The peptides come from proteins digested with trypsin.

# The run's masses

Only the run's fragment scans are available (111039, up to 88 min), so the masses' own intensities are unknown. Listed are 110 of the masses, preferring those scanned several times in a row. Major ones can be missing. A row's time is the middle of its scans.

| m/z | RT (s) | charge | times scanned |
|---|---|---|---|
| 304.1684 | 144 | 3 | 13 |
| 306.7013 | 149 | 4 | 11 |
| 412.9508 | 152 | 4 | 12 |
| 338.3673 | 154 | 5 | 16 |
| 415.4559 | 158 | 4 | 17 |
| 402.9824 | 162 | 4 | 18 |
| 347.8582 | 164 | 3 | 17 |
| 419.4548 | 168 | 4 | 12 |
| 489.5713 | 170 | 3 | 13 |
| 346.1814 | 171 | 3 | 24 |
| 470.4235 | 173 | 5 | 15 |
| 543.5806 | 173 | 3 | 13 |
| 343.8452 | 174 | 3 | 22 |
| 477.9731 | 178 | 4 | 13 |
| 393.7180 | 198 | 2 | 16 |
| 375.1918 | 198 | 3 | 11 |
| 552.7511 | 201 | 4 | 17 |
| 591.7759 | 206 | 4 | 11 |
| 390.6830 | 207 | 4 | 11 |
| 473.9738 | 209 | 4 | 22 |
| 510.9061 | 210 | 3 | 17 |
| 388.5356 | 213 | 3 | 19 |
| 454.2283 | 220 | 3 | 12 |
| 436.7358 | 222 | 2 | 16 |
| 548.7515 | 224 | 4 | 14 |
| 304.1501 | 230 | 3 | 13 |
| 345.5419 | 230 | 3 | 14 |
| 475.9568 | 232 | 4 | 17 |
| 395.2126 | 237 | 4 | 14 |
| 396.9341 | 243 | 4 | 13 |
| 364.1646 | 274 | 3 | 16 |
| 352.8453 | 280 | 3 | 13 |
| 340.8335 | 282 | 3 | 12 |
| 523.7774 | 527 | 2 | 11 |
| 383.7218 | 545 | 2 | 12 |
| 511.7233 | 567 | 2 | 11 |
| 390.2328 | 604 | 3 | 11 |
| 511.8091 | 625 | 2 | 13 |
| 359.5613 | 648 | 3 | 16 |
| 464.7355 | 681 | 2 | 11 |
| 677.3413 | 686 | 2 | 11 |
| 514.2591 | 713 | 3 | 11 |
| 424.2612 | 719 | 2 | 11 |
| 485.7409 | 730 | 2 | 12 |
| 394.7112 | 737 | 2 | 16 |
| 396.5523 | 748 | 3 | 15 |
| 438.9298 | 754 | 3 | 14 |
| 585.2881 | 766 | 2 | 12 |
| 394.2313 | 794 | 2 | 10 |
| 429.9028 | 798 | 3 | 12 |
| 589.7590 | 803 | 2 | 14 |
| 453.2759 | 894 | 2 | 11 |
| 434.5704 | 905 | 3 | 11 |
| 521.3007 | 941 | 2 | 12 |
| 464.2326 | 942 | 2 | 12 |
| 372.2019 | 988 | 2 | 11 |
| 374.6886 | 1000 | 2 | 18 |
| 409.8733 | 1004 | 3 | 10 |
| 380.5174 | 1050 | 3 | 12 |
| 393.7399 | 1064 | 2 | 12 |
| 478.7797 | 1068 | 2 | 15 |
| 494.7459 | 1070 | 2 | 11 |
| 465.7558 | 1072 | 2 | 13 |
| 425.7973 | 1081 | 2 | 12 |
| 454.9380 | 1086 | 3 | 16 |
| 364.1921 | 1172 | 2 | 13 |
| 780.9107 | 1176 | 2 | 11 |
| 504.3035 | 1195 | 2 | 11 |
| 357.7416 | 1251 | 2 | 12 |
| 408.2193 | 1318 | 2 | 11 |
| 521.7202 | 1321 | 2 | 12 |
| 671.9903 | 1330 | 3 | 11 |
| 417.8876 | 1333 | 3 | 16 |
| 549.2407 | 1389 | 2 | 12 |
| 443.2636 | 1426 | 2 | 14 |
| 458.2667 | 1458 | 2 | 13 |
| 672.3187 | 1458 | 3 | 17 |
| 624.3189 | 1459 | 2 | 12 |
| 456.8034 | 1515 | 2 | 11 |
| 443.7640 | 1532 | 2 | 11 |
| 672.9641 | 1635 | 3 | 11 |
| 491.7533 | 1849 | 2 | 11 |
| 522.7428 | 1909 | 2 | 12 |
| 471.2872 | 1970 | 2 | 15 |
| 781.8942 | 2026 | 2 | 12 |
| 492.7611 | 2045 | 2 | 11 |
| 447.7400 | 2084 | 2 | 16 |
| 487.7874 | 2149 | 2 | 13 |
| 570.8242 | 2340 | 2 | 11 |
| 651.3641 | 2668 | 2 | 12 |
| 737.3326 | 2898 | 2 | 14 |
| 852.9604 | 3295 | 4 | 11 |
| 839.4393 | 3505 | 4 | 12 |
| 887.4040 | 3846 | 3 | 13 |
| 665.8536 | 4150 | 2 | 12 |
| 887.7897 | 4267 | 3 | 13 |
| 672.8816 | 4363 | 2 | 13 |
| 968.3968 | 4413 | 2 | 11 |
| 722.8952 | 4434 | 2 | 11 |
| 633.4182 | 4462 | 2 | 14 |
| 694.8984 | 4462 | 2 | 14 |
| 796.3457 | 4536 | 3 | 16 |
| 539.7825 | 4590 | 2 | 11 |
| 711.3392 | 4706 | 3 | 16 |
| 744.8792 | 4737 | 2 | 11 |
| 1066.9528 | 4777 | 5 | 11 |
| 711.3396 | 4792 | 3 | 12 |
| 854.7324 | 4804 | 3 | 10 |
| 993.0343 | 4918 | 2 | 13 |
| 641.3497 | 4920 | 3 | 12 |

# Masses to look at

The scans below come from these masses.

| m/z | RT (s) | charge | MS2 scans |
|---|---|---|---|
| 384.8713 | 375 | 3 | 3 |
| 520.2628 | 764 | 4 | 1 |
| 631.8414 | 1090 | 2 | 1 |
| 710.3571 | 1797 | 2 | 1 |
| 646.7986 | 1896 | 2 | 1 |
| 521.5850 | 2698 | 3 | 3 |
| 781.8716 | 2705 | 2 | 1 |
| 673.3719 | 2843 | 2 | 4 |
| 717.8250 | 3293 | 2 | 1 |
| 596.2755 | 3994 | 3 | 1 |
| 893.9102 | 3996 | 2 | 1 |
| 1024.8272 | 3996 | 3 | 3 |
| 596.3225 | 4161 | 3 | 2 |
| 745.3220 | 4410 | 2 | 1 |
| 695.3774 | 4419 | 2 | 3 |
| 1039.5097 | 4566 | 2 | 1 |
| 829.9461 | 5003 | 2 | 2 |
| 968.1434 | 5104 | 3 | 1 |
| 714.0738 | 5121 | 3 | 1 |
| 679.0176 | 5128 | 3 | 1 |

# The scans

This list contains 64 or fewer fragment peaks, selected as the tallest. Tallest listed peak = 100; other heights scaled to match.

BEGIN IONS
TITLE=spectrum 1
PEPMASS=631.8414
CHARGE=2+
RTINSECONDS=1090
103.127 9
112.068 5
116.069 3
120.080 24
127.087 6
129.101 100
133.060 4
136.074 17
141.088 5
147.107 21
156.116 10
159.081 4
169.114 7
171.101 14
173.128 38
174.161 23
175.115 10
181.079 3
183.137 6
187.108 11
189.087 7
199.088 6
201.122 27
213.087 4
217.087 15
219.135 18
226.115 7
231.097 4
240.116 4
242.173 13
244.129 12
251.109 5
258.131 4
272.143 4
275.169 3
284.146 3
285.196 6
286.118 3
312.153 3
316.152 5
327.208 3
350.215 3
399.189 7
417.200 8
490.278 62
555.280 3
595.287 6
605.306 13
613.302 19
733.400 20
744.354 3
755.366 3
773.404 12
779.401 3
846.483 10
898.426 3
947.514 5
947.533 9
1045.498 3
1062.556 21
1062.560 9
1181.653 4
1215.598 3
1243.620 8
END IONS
Matched peaks: 490.278: y4, 605.306: y5, 733.400: y6, 846.483: y7, 947.533: y8, 1062.556: y9, 201.122: b2, 316.152: b3, 417.200: b4, 773.404: b7, 399.189: b4-H2O, 173.128: a2, 120.080: imm F
Suggested sequence: SIDTLKDPAFR [99%]

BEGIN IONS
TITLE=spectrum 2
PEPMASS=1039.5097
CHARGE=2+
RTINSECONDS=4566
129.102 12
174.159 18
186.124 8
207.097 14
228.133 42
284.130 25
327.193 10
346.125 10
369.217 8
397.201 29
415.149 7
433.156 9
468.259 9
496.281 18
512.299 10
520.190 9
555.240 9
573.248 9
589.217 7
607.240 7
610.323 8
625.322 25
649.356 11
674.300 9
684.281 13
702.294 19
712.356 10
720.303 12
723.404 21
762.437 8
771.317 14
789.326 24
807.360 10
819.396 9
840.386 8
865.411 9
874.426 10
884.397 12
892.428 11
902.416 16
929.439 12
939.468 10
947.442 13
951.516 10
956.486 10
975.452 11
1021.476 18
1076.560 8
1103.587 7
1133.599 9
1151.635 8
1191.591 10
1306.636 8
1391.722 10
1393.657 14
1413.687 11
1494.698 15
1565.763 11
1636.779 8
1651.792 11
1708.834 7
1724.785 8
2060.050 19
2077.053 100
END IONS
Matched peaks: 512.299: y4, 649.356: y5, 762.437: y6, 1076.560: y9, 1191.591: y10, 1306.636: y11, 1393.657: y12, 1494.698: y13, 1565.763: y14, 1636.779: y15
Suggested sequence: IGTGLAATSDDAQDIHHSIR [90%]

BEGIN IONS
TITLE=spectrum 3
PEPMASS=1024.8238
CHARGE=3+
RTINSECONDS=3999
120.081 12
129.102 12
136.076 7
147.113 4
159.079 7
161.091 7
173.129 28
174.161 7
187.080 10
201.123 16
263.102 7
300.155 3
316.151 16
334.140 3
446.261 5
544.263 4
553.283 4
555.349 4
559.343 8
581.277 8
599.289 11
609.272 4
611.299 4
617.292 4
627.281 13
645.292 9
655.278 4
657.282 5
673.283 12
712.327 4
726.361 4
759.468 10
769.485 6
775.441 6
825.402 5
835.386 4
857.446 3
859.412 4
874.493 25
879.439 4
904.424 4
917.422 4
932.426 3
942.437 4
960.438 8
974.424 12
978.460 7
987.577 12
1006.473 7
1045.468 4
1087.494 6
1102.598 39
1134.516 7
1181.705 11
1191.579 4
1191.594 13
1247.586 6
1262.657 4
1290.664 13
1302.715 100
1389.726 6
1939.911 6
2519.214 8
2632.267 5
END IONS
Matched peaks: 161.091: y2, 1134.516: y11, 1247.586: y12, 555.349: b5, 775.441: b7, 1191.594: b11, 1290.664: b12, 1389.726: b13, 932.426: y18-H2O²⁺, 904.424: b17-H2O²⁺, 2519.214: b24-H2O, 2632.267: b25-H2O, 1262.657: a12, 120.081: imm F, 136.076: imm Y
Suggested sequence: LKDVVGYTEDAVVSSDFLGDTHSTIFDAA [90%]

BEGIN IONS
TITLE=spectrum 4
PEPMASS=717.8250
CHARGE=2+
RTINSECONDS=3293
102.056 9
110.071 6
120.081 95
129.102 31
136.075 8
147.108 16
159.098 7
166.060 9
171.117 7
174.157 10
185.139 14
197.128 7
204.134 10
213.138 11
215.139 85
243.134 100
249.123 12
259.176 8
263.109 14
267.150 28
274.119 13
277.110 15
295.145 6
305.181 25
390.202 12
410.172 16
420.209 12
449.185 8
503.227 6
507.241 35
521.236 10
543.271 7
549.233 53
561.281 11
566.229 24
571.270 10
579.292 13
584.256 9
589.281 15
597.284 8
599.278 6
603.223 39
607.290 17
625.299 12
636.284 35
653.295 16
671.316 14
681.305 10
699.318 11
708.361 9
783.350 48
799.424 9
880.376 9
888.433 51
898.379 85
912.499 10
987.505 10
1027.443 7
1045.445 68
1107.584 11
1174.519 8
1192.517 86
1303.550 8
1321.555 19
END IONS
Matched peaks: 204.134: y2, 305.181: y3, 420.209: y4, 507.241: y5, 636.284: y6, 783.350: y7, 898.379: y8, 1045.445: y9, 1192.517: y10, 1321.555: y11, 243.134: b2, 390.202: b3, 129.102: y1-H2O, 880.376: y8-H2O, 1027.443: y9-H2O, 1303.550: y11-H2O, 215.139: a2, 267.150: internal FF-CO, 295.145: internal FF, 410.172: internal FFD, 102.056: imm E, 120.081: imm F
Suggested sequence: IEFFDFESDTGK [99%]

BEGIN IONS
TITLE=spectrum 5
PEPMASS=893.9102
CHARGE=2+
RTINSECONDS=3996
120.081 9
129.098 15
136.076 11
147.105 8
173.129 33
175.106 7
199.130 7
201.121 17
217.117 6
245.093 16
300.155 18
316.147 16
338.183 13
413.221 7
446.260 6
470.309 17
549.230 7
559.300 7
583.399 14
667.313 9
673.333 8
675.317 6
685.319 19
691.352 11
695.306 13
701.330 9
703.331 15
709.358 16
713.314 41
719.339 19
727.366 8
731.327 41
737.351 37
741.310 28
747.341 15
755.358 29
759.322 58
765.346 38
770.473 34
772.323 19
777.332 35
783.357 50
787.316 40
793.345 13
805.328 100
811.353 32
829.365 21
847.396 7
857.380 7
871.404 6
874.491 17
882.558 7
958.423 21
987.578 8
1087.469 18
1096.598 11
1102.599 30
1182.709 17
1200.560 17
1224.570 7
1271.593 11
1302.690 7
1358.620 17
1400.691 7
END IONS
Matched peaks: 338.183: y2, 772.323: y6, 871.404: y7, 958.423: y8, 1087.469: y9, 1200.560: y10, 1271.593: y11, 1358.620: y12, 120.081: imm F, 136.076: imm Y
Suggested sequence: EDIASALESVGFDDYR [90%]

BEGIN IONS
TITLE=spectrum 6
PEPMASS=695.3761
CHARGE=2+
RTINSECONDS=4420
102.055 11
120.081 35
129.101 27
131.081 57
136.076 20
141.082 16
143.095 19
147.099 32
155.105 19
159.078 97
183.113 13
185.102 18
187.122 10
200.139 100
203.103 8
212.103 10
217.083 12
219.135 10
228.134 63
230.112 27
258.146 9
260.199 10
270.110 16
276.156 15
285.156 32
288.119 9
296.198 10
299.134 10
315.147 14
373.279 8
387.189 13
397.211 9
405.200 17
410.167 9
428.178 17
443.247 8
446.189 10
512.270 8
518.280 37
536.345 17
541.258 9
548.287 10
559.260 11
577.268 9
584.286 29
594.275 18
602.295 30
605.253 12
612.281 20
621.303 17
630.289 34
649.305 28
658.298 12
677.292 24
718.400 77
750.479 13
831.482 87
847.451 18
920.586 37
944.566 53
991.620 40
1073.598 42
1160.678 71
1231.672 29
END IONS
Matched peaks: 276.156: y2, 405.200: y3, 518.280: y4, 718.400: y6, 831.482: y7, 944.566: y8, 1073.598: y9, 1231.672: y11, 159.078: b2, 230.112: b3, 446.189: b5, 129.101: y1-H2O, 258.146: y2-H2O, 387.189: y3-H2O, 212.103: b3-H2O, 299.134: b4-H2O, 428.178: b5-H2O, 541.258: b6-H2O, 131.081: a2, 270.110: internal ASE-H2O, 288.119: internal ASE, 443.247: internal SEIL, 102.055: imm E
Suggested sequence: SAASEILSILEEK [99%]

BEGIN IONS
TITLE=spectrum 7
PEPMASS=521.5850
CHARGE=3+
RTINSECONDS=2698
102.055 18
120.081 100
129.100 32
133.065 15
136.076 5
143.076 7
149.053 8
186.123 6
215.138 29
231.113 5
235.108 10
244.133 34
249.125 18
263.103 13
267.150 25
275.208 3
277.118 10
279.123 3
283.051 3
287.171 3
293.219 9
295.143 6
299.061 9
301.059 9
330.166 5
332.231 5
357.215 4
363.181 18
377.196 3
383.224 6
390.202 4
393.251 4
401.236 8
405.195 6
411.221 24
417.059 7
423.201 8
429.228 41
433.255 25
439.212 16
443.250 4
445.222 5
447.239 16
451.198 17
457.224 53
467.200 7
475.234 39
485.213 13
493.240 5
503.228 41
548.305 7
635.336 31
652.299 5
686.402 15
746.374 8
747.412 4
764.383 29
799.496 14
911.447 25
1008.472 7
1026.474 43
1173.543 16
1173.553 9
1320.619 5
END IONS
Against scan 4, this peptide measures about 128.10 Da heavier. Recurring here: scan 4's b3. Shifted by that mass: scan 4's y2 to 332.231 (y3 here), y4 to 548.305 (y5 here), y5 to 635.336 (y6 here), y6 to 764.383 (y7 here), y7 to 911.447 (y8 here).
Matched peaks: 275.208: y2, 332.231: y3, 548.305: y5, 635.336: y6, 764.383: y7, 911.447: y8, 1026.474: y9, 1173.543: y10, 1320.619: y11, 390.202: b3, 652.299: b5, 746.374: y7-H2O, 1008.472: y9-H2O, 215.138: a2, 287.171: internal TGK, 102.055: imm E, 120.081: imm F
Suggested sequence: IEFFDFESDTGKK [99%]

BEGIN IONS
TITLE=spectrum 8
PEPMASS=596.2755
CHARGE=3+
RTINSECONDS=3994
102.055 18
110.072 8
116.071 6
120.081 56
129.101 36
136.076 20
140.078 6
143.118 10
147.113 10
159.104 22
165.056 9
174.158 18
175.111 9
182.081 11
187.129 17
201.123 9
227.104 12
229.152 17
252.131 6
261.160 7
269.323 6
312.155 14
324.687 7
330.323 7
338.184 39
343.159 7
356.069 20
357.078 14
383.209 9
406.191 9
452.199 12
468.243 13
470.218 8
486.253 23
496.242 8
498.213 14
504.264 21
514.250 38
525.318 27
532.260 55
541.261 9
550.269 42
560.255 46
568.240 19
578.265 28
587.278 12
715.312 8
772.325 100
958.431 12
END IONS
The same neutral mass as scan 5, in a different charge state and at about the same time. Shared peaks include scan 5's y2, y6 and y8.
Matched peaks: 338.184: y2, 227.104: y3²⁺, 568.240: y4, 715.312: y5, 772.325: y6, 958.431: y8, 587.278: b6, 498.213: b5-H2O, 102.055: a1, 120.081: imm F, 136.076: imm Y
Suggested sequence: EDIASALESVGFDDYR [90%]

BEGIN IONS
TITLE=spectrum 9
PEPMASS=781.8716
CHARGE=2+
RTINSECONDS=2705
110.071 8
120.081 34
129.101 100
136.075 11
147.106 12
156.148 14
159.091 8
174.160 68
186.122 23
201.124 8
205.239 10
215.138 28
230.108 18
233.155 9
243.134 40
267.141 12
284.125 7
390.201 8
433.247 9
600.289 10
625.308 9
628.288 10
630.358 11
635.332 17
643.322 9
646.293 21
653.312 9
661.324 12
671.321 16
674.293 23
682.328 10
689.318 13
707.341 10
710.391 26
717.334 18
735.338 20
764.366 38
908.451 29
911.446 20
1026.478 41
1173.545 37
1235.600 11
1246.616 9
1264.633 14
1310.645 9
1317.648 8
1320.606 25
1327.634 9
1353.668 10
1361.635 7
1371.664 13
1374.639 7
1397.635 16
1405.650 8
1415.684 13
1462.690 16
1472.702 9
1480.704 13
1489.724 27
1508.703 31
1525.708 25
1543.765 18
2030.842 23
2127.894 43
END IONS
The same neutral mass as scan 7, at another charge and at about the same time. Recurring here: scan 7's b3, y6, y7, y8, y9, y10 and y11.
Matched peaks: 635.332: y6, 764.366: y7, 911.446: y8, 1026.478: y9, 1173.545: y10, 1320.606: y11, 243.134: b2, 390.201: b3, 129.101: y1-H2O, 215.138: a2, 120.081: imm F
Suggested sequence: IEFFDFESDTGKK [99%]

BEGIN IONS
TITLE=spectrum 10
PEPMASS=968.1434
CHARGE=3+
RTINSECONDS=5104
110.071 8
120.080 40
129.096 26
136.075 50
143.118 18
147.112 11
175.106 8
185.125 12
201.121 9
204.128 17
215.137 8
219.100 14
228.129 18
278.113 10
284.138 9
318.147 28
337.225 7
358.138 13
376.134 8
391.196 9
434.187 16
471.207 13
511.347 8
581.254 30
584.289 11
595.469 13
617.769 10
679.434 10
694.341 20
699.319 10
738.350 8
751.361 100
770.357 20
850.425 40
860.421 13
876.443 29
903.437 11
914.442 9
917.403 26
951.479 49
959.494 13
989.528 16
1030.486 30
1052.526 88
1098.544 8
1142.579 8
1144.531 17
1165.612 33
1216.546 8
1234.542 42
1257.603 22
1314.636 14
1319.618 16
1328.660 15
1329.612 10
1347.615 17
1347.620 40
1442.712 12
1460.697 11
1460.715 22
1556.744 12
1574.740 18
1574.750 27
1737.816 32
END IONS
Matched peaks: 147.112: y1, 434.187: y4, 581.254: y5, 694.341: y6, 751.361: y7, 850.425: y8, 951.479: y9, 1052.526: y10, 1165.612: y11, 1328.660: y12, 1442.712: y13, 318.147: b2, 903.437: b7, 1234.542: b10, 617.769: b10²⁺, 1347.620: b11, 1460.697: b12, 1574.750: b13, 1737.816: b14, 1216.546: b10-H2O, 1329.612: b11-H2O, 1556.744: b13-H2O, 1319.618: a11, 201.121: internal LS, 215.137: internal LT, 278.113: internal NY, 391.196: internal LNY, 110.071: imm H, 120.080: imm F, 136.075: imm Y
Suggested sequence: VW[Dioxidation]LSFTHDTDILNYLTTVGLFDDGK [85%]

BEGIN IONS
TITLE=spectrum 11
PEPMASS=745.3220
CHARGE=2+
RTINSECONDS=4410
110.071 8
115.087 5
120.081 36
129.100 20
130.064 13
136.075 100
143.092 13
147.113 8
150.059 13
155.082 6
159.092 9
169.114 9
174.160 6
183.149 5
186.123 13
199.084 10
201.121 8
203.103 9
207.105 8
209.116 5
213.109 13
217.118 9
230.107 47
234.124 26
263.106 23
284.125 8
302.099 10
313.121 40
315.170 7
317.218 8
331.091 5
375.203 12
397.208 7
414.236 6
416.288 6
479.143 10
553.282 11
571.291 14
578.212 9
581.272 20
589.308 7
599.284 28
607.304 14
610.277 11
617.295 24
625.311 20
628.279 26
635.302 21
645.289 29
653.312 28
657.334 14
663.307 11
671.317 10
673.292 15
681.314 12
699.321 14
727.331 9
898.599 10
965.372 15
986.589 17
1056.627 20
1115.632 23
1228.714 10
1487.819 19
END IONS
Matched peaks: 150.059: y1, 313.121: y2, 479.143: b4, 578.212: b5, 965.372: b9, 136.075: imm Y, 159.092: imm W
Suggested sequence: DM[Oxidation]TDVWSGGIVYM [75%]

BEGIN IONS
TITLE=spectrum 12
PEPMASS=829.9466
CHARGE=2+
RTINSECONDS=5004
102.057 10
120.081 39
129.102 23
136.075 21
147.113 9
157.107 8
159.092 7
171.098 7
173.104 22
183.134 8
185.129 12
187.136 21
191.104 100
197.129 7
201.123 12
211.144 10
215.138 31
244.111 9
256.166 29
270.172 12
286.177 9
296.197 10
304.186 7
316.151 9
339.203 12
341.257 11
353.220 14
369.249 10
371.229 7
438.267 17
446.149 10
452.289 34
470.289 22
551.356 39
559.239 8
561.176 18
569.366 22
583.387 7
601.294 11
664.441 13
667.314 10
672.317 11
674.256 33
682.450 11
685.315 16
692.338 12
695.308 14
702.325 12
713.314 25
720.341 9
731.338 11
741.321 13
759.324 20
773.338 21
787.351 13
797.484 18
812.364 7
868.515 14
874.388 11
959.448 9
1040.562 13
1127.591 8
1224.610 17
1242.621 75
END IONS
Matched peaks: 191.104: y2, 304.186: y3, 256.166: b3, 369.249: b4, 569.366: b6, 682.450: b7, 797.484: b8, 868.515: b9, 1040.562: b11, 1127.591: b12, 1242.621: b13, 286.177: y3-H2O, 452.289: b5-H2O, 551.356: b6-H2O, 664.441: b7-H2O, 1224.610: b13-H2O, 129.102: a2, 341.257: a4, 197.129: internal LT-H2O, 201.123: internal TV, 215.138: internal LT, 316.151: internal SDI, 371.229: internal GVLT
Suggested sequence: VGVLTVLDAGDSDILTA [99%]

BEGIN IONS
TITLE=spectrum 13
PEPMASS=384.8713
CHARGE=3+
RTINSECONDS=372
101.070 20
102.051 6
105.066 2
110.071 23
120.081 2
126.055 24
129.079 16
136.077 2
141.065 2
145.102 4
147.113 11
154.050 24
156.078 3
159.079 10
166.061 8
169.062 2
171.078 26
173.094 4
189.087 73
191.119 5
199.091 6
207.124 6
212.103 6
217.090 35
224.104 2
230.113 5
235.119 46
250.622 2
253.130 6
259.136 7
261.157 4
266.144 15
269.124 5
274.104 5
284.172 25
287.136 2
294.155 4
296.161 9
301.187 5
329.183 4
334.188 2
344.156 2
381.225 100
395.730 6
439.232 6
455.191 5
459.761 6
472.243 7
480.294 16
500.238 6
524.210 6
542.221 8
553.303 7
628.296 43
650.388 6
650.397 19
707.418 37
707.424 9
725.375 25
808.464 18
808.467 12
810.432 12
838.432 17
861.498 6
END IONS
Matched peaks: 147.113: y1, 284.172: y2, 381.225: y3, 191.119: y3²⁺, 480.294: y4, 650.397: y6, 707.418: y7, 808.467: y8, 274.104: b3, 395.730: y8-H2O²⁺, 861.498: y9-H2O, 459.761: y10-H2O²⁺, 542.221: b7-H2O, 189.087: a2, 173.094: internal AT, 207.124: internal PH-CO, 212.103: internal GAT-H2O, 230.113: internal GAT, 235.119: internal PH, 287.136: internal GATG, 329.183: internal TGGL, 334.188: internal VPH, 110.071: imm H
Suggested sequence: SEGATGGLVPHK [99%]

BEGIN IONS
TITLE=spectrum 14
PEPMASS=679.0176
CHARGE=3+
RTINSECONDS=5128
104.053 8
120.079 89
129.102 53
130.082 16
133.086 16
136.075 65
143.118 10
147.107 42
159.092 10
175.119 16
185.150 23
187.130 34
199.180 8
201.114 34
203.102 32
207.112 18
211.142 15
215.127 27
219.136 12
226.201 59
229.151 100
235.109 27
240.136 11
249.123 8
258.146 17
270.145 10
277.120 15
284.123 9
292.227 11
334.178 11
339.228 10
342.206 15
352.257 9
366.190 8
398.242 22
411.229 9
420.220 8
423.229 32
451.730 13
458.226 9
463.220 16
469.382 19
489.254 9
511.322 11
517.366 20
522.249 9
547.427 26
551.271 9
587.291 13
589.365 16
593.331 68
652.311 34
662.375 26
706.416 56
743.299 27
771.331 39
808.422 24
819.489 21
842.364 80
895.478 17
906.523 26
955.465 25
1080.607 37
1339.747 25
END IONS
Matched peaks: 423.229: y3, 593.331: y5, 706.416: y6, 819.489: y7, 906.523: y8, 1080.607: y10, 771.331: b7, 842.364: b8, 955.465: b9, 129.102: y1-H2O, 258.146: y2-H2O, 104.053: imm M, 120.079: imm F
Suggested sequence: VPANEMEAISSSLLGIFEK [90%]

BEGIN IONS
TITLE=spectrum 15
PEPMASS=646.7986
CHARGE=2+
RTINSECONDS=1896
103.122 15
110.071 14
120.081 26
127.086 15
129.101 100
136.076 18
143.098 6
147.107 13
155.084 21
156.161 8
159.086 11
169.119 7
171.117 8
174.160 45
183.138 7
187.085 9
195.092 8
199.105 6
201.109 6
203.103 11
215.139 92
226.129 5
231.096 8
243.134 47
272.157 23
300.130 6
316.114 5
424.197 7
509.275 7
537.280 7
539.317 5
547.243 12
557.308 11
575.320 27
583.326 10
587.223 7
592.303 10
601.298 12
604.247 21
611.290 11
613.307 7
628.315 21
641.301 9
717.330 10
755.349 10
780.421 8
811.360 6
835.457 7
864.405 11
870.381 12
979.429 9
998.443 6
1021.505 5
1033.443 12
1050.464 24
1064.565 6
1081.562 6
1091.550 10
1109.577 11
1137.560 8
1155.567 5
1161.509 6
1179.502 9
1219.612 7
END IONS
Matched peaks: 604.247: y5, 717.330: y6, 864.405: y7, 979.429: y8, 1050.464: y9, 1179.502: y10, 243.134: b2, 587.223: y5-NH3, 1033.443: y9-NH3, 1161.509: y10-H2O, 215.139: a2, 316.114: internal EAD, 110.071: imm H, 120.081: imm F, 136.076: imm Y
Suggested sequence: IEADFIGHNNY [99%]

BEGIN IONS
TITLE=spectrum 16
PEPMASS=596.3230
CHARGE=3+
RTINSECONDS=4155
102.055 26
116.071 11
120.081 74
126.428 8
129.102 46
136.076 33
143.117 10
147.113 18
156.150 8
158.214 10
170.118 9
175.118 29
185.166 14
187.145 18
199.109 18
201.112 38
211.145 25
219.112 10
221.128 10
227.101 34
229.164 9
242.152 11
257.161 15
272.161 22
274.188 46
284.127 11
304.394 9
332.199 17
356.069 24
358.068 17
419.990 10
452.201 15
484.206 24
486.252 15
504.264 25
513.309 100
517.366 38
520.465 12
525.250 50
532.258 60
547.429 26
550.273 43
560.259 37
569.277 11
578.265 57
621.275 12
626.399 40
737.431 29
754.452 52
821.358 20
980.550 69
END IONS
Matched peaks: 175.118: y1, 513.309: y4, 257.161: y4²⁺, 626.399: y5, 754.452: y6, 621.275: b5, 821.358: b7, 737.431: y6-NH3, 102.055: imm E, 120.081: imm F
Suggested sequence: FMDQVAEVIQLPLQR [90%]

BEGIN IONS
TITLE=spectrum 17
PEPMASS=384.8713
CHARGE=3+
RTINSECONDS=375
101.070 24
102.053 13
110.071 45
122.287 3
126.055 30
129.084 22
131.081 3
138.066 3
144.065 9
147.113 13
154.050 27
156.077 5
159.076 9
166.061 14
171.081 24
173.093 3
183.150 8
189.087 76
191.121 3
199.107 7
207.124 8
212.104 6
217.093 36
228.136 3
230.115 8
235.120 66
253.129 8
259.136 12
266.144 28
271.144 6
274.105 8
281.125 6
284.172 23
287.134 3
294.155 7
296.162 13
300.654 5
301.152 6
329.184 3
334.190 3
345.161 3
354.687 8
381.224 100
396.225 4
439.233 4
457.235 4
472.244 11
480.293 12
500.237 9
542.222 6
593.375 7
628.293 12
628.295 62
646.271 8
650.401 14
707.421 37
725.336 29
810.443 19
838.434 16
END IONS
The same precursor as scan 13 and at about the same time. The peaks in common include that scan's b3, y1, y2, y3, y4, y6 and y7.
Matched peaks: 147.113: y1, 284.172: y2, 381.224: y3, 480.293: y4, 593.375: y5, 650.401: y6, 707.421: y7, 274.105: b3, 396.225: y8-NH3²⁺, 542.222: b7-H2O, 189.087: a2, 212.104: internal GAT-H2O, 228.136: internal GGL, 230.115: internal GAT, 287.134: internal GATG, 329.184: internal TGGL, 334.190: internal VPH, 110.071: imm H
Suggested sequence: SEGATGGLVPHK [99%]

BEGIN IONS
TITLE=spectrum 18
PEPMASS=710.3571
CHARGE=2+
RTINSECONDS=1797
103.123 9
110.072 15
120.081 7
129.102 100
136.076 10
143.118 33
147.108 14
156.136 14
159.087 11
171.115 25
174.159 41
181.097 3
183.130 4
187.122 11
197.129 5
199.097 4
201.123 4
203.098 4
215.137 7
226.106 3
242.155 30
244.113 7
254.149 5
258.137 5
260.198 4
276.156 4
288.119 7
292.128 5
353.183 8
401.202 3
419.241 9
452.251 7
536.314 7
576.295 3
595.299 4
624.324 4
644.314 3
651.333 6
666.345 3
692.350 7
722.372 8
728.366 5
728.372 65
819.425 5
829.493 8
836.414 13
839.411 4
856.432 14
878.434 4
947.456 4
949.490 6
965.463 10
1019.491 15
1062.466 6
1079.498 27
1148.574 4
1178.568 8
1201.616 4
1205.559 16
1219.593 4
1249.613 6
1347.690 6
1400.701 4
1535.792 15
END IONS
Matched peaks: 276.156: y2, 536.314: y4, 651.333: y5, 722.372: y6, 836.414: y7, 965.463: y8, 1079.498: y9, 1178.568: y10, 1249.613: y11, 171.115: b2, 242.155: b3, 129.102: y1-H2O, 353.183: y6-NH3²⁺, 947.456: y8-H2O, 1062.466: y9-NH3, 143.118: a2, 120.081: imm F
Suggested sequence: GIAVNENADFIEK [99%]
Probably mixed in: LTGEYQPPDFPR/2 at m/z 710.35, with 215.137: b2, 401.202: b4, 419.241: y3, 728.372: y6, 856.432: y7, 1019.491: y8, 1205.559: y10

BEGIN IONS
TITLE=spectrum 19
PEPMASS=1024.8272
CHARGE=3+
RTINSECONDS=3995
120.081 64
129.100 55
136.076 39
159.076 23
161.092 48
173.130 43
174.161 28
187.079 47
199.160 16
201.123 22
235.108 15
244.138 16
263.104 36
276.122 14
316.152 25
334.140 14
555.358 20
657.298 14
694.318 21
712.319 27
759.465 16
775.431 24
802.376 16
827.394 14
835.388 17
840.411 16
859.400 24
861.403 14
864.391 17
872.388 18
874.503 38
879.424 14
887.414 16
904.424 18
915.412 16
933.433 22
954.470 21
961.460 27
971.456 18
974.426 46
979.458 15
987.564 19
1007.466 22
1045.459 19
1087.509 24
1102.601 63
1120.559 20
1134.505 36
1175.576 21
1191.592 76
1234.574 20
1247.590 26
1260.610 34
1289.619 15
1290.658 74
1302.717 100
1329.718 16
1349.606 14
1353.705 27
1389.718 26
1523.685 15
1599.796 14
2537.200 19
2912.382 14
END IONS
Same precursor as scan 3 and at about the same time. Shared peaks include that scan's b5, b7, b11, b12, b13, y2, y11 and y12.
Matched peaks: 161.092: y2, 276.122: y3, 861.403: y8, 1134.505: y11, 1247.590: y12, 555.358: b5, 775.431: b7, 1120.559: b10, 1191.592: b11, 1290.658: b12, 1389.718: b13, 2537.200: b24, 2912.382: b27, 1349.606: y26-H2O²⁺, 961.460: b18-NH3²⁺, 1260.610: b24-NH3²⁺, 334.140: internal FDA, 120.081: imm F, 136.076: imm Y
Suggested sequence: LKDVVGYTEDAVVSSDFLGDTHSTIFDAA [90%]

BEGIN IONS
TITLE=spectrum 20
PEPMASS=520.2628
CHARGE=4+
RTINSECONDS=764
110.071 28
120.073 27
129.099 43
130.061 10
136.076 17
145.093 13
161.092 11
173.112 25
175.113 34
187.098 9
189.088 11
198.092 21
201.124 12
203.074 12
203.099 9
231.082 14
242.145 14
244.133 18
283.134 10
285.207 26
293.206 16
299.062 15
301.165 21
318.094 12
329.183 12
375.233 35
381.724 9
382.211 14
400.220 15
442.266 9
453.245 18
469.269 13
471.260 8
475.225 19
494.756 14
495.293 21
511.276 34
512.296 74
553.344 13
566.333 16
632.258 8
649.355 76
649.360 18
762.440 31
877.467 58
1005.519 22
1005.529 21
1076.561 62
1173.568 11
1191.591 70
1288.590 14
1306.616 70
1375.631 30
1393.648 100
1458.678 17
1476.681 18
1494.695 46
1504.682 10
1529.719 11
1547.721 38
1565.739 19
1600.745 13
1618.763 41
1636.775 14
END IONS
The same neutral mass as scan 2, in a different charge state, but 63 min earlier. Shared peaks include scan 2's y6, y9, y10, y11, y12, y13, y14 and y15.
Matched peaks: 375.233: y3, 512.296: y4, 649.355: y5, 762.440: y6, 381.724: y6²⁺, 877.467: y7, 1005.519: y8, 1076.561: y9, 1191.591: y10, 1306.616: y11, 1393.648: y12, 1494.695: y13, 1565.739: y14, 1636.775: y15, 329.183: b4, 442.266: b5, 494.756: y8-NH3²⁺, 1173.568: y10-H2O, 1375.631: y12-H2O, 1476.681: y13-H2O, 1547.721: y14-H2O, 1618.763: y15-H2O, 495.293: b6-H2O, 566.333: b7-H2O, 161.092: internal TS-CO, 189.088: internal TS, 201.124: internal SI, 318.094: internal SDD, 110.071: imm H
Suggested sequence: IGTGLAATSDDAQDIHHSIR [99%]

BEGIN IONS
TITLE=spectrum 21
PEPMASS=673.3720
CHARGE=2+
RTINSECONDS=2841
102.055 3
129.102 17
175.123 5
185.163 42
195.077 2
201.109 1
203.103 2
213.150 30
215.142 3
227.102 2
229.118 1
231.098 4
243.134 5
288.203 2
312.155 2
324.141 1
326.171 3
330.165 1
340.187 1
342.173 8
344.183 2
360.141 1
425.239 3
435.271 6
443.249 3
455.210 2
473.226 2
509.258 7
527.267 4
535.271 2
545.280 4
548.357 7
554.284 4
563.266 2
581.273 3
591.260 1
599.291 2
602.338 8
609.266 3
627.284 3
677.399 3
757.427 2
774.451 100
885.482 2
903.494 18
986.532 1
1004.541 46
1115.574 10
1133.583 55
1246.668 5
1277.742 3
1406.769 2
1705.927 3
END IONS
Matched peaks: 288.203: y2, 435.271: y3, 548.357: y4, 677.399: y5, 774.451: y6, 903.494: y7, 1004.541: y8, 1133.583: y9, 1246.668: y10, 443.249: b4, 757.427: y6-NH3, 885.482: y7-H2O, 986.532: y8-H2O, 1115.574: y9-H2O, 425.239: b4-H2O, 554.284: b5-H2O, 185.163: a2, 203.103: internal ET-CO, 227.102: internal EP, 231.098: internal ET, 243.134: internal LE, 326.171: internal LET-H2O, 340.187: internal PEL, 344.183: internal LET, 360.141: internal ETE, 473.226: internal LETE, 102.055: imm E
Suggested sequence: VLETEPELFIR [99%]

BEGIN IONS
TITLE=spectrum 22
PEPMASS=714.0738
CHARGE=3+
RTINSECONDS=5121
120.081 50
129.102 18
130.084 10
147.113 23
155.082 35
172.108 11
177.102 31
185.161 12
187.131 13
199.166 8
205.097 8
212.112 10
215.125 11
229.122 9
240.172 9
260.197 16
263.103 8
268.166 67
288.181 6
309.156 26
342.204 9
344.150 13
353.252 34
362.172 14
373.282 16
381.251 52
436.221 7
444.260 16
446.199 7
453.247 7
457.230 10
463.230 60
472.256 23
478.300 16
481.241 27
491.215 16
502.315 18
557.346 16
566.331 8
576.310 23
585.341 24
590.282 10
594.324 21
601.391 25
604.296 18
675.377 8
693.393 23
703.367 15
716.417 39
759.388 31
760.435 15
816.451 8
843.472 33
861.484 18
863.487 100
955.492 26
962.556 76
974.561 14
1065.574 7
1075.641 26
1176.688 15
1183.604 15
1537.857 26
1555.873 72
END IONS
Matched peaks: 147.113: y1, 260.197: y2, 373.282: y3, 601.391: y5, 716.417: y6, 863.487: y7, 962.556: y8, 1075.641: y9, 1176.688: y10, 1555.873: y14, 205.097: b2, 472.256: b5, 585.341: b6, 1065.574: b11, 129.102: y1-H2O, 130.084: y1-NH3, 1537.857: y14-H2O, 177.102: a2, 444.260: a5, 557.346: a6, 155.082: internal PG, 263.103: internal FD, 268.166: internal PGL, 309.156: internal PPN, 342.204: internal VEL, 362.172: internal VFD, 381.251: internal PGLI, 457.230: internal DVEL, 478.300: internal PGLIP, 481.241: internal PPNAT, 491.215: internal FDVE, 594.324: internal PPNATL, 120.081: imm F
Suggested sequence: GFPGLIPPNATLVFDVELLK [99%]

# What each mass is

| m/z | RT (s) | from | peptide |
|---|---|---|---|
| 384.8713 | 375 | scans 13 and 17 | SEGATGGLVPHK |
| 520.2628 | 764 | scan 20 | IGTGLAATSDDAQDIHHSIR |
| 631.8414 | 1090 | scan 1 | SIDTLKDPAFR |
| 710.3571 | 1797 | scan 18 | GIAVNENADFIEK |
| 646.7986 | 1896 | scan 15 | IEADFIGHNNY |
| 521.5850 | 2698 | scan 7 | IEFFDFESDTGKK |
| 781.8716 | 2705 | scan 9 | IEFFDFESDTGKK |
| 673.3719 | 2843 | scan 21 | VLETEPELFIR |
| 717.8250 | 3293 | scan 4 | IEFFDFESDTGK |
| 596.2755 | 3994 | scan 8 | EDIASALESVGFDDYR |
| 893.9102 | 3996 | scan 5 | EDIASALESVGFDDYR |
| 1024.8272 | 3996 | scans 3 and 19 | LKDVVGYTEDAVVSSDFLGDTHSTIFDAA |
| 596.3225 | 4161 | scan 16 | FMDQVAEVIQLPLQR |
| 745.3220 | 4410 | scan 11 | DM[Oxidation]TDVWSGGIVYM (uncertain) |
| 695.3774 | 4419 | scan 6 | SAASEILSILEEK |
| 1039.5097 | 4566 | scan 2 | IGTGLAATSDDAQDIHHSIR |
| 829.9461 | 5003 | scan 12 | VGVLTVLDAGDSDILTA |
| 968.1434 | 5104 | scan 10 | VW[Dioxidation]LSFTHDTDILNYLTTVGLFDDGK |
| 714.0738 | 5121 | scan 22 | GFPGLIPPNATLVFDVELLK |
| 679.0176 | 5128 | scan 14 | VPANEMEAISSSLLGIFEK |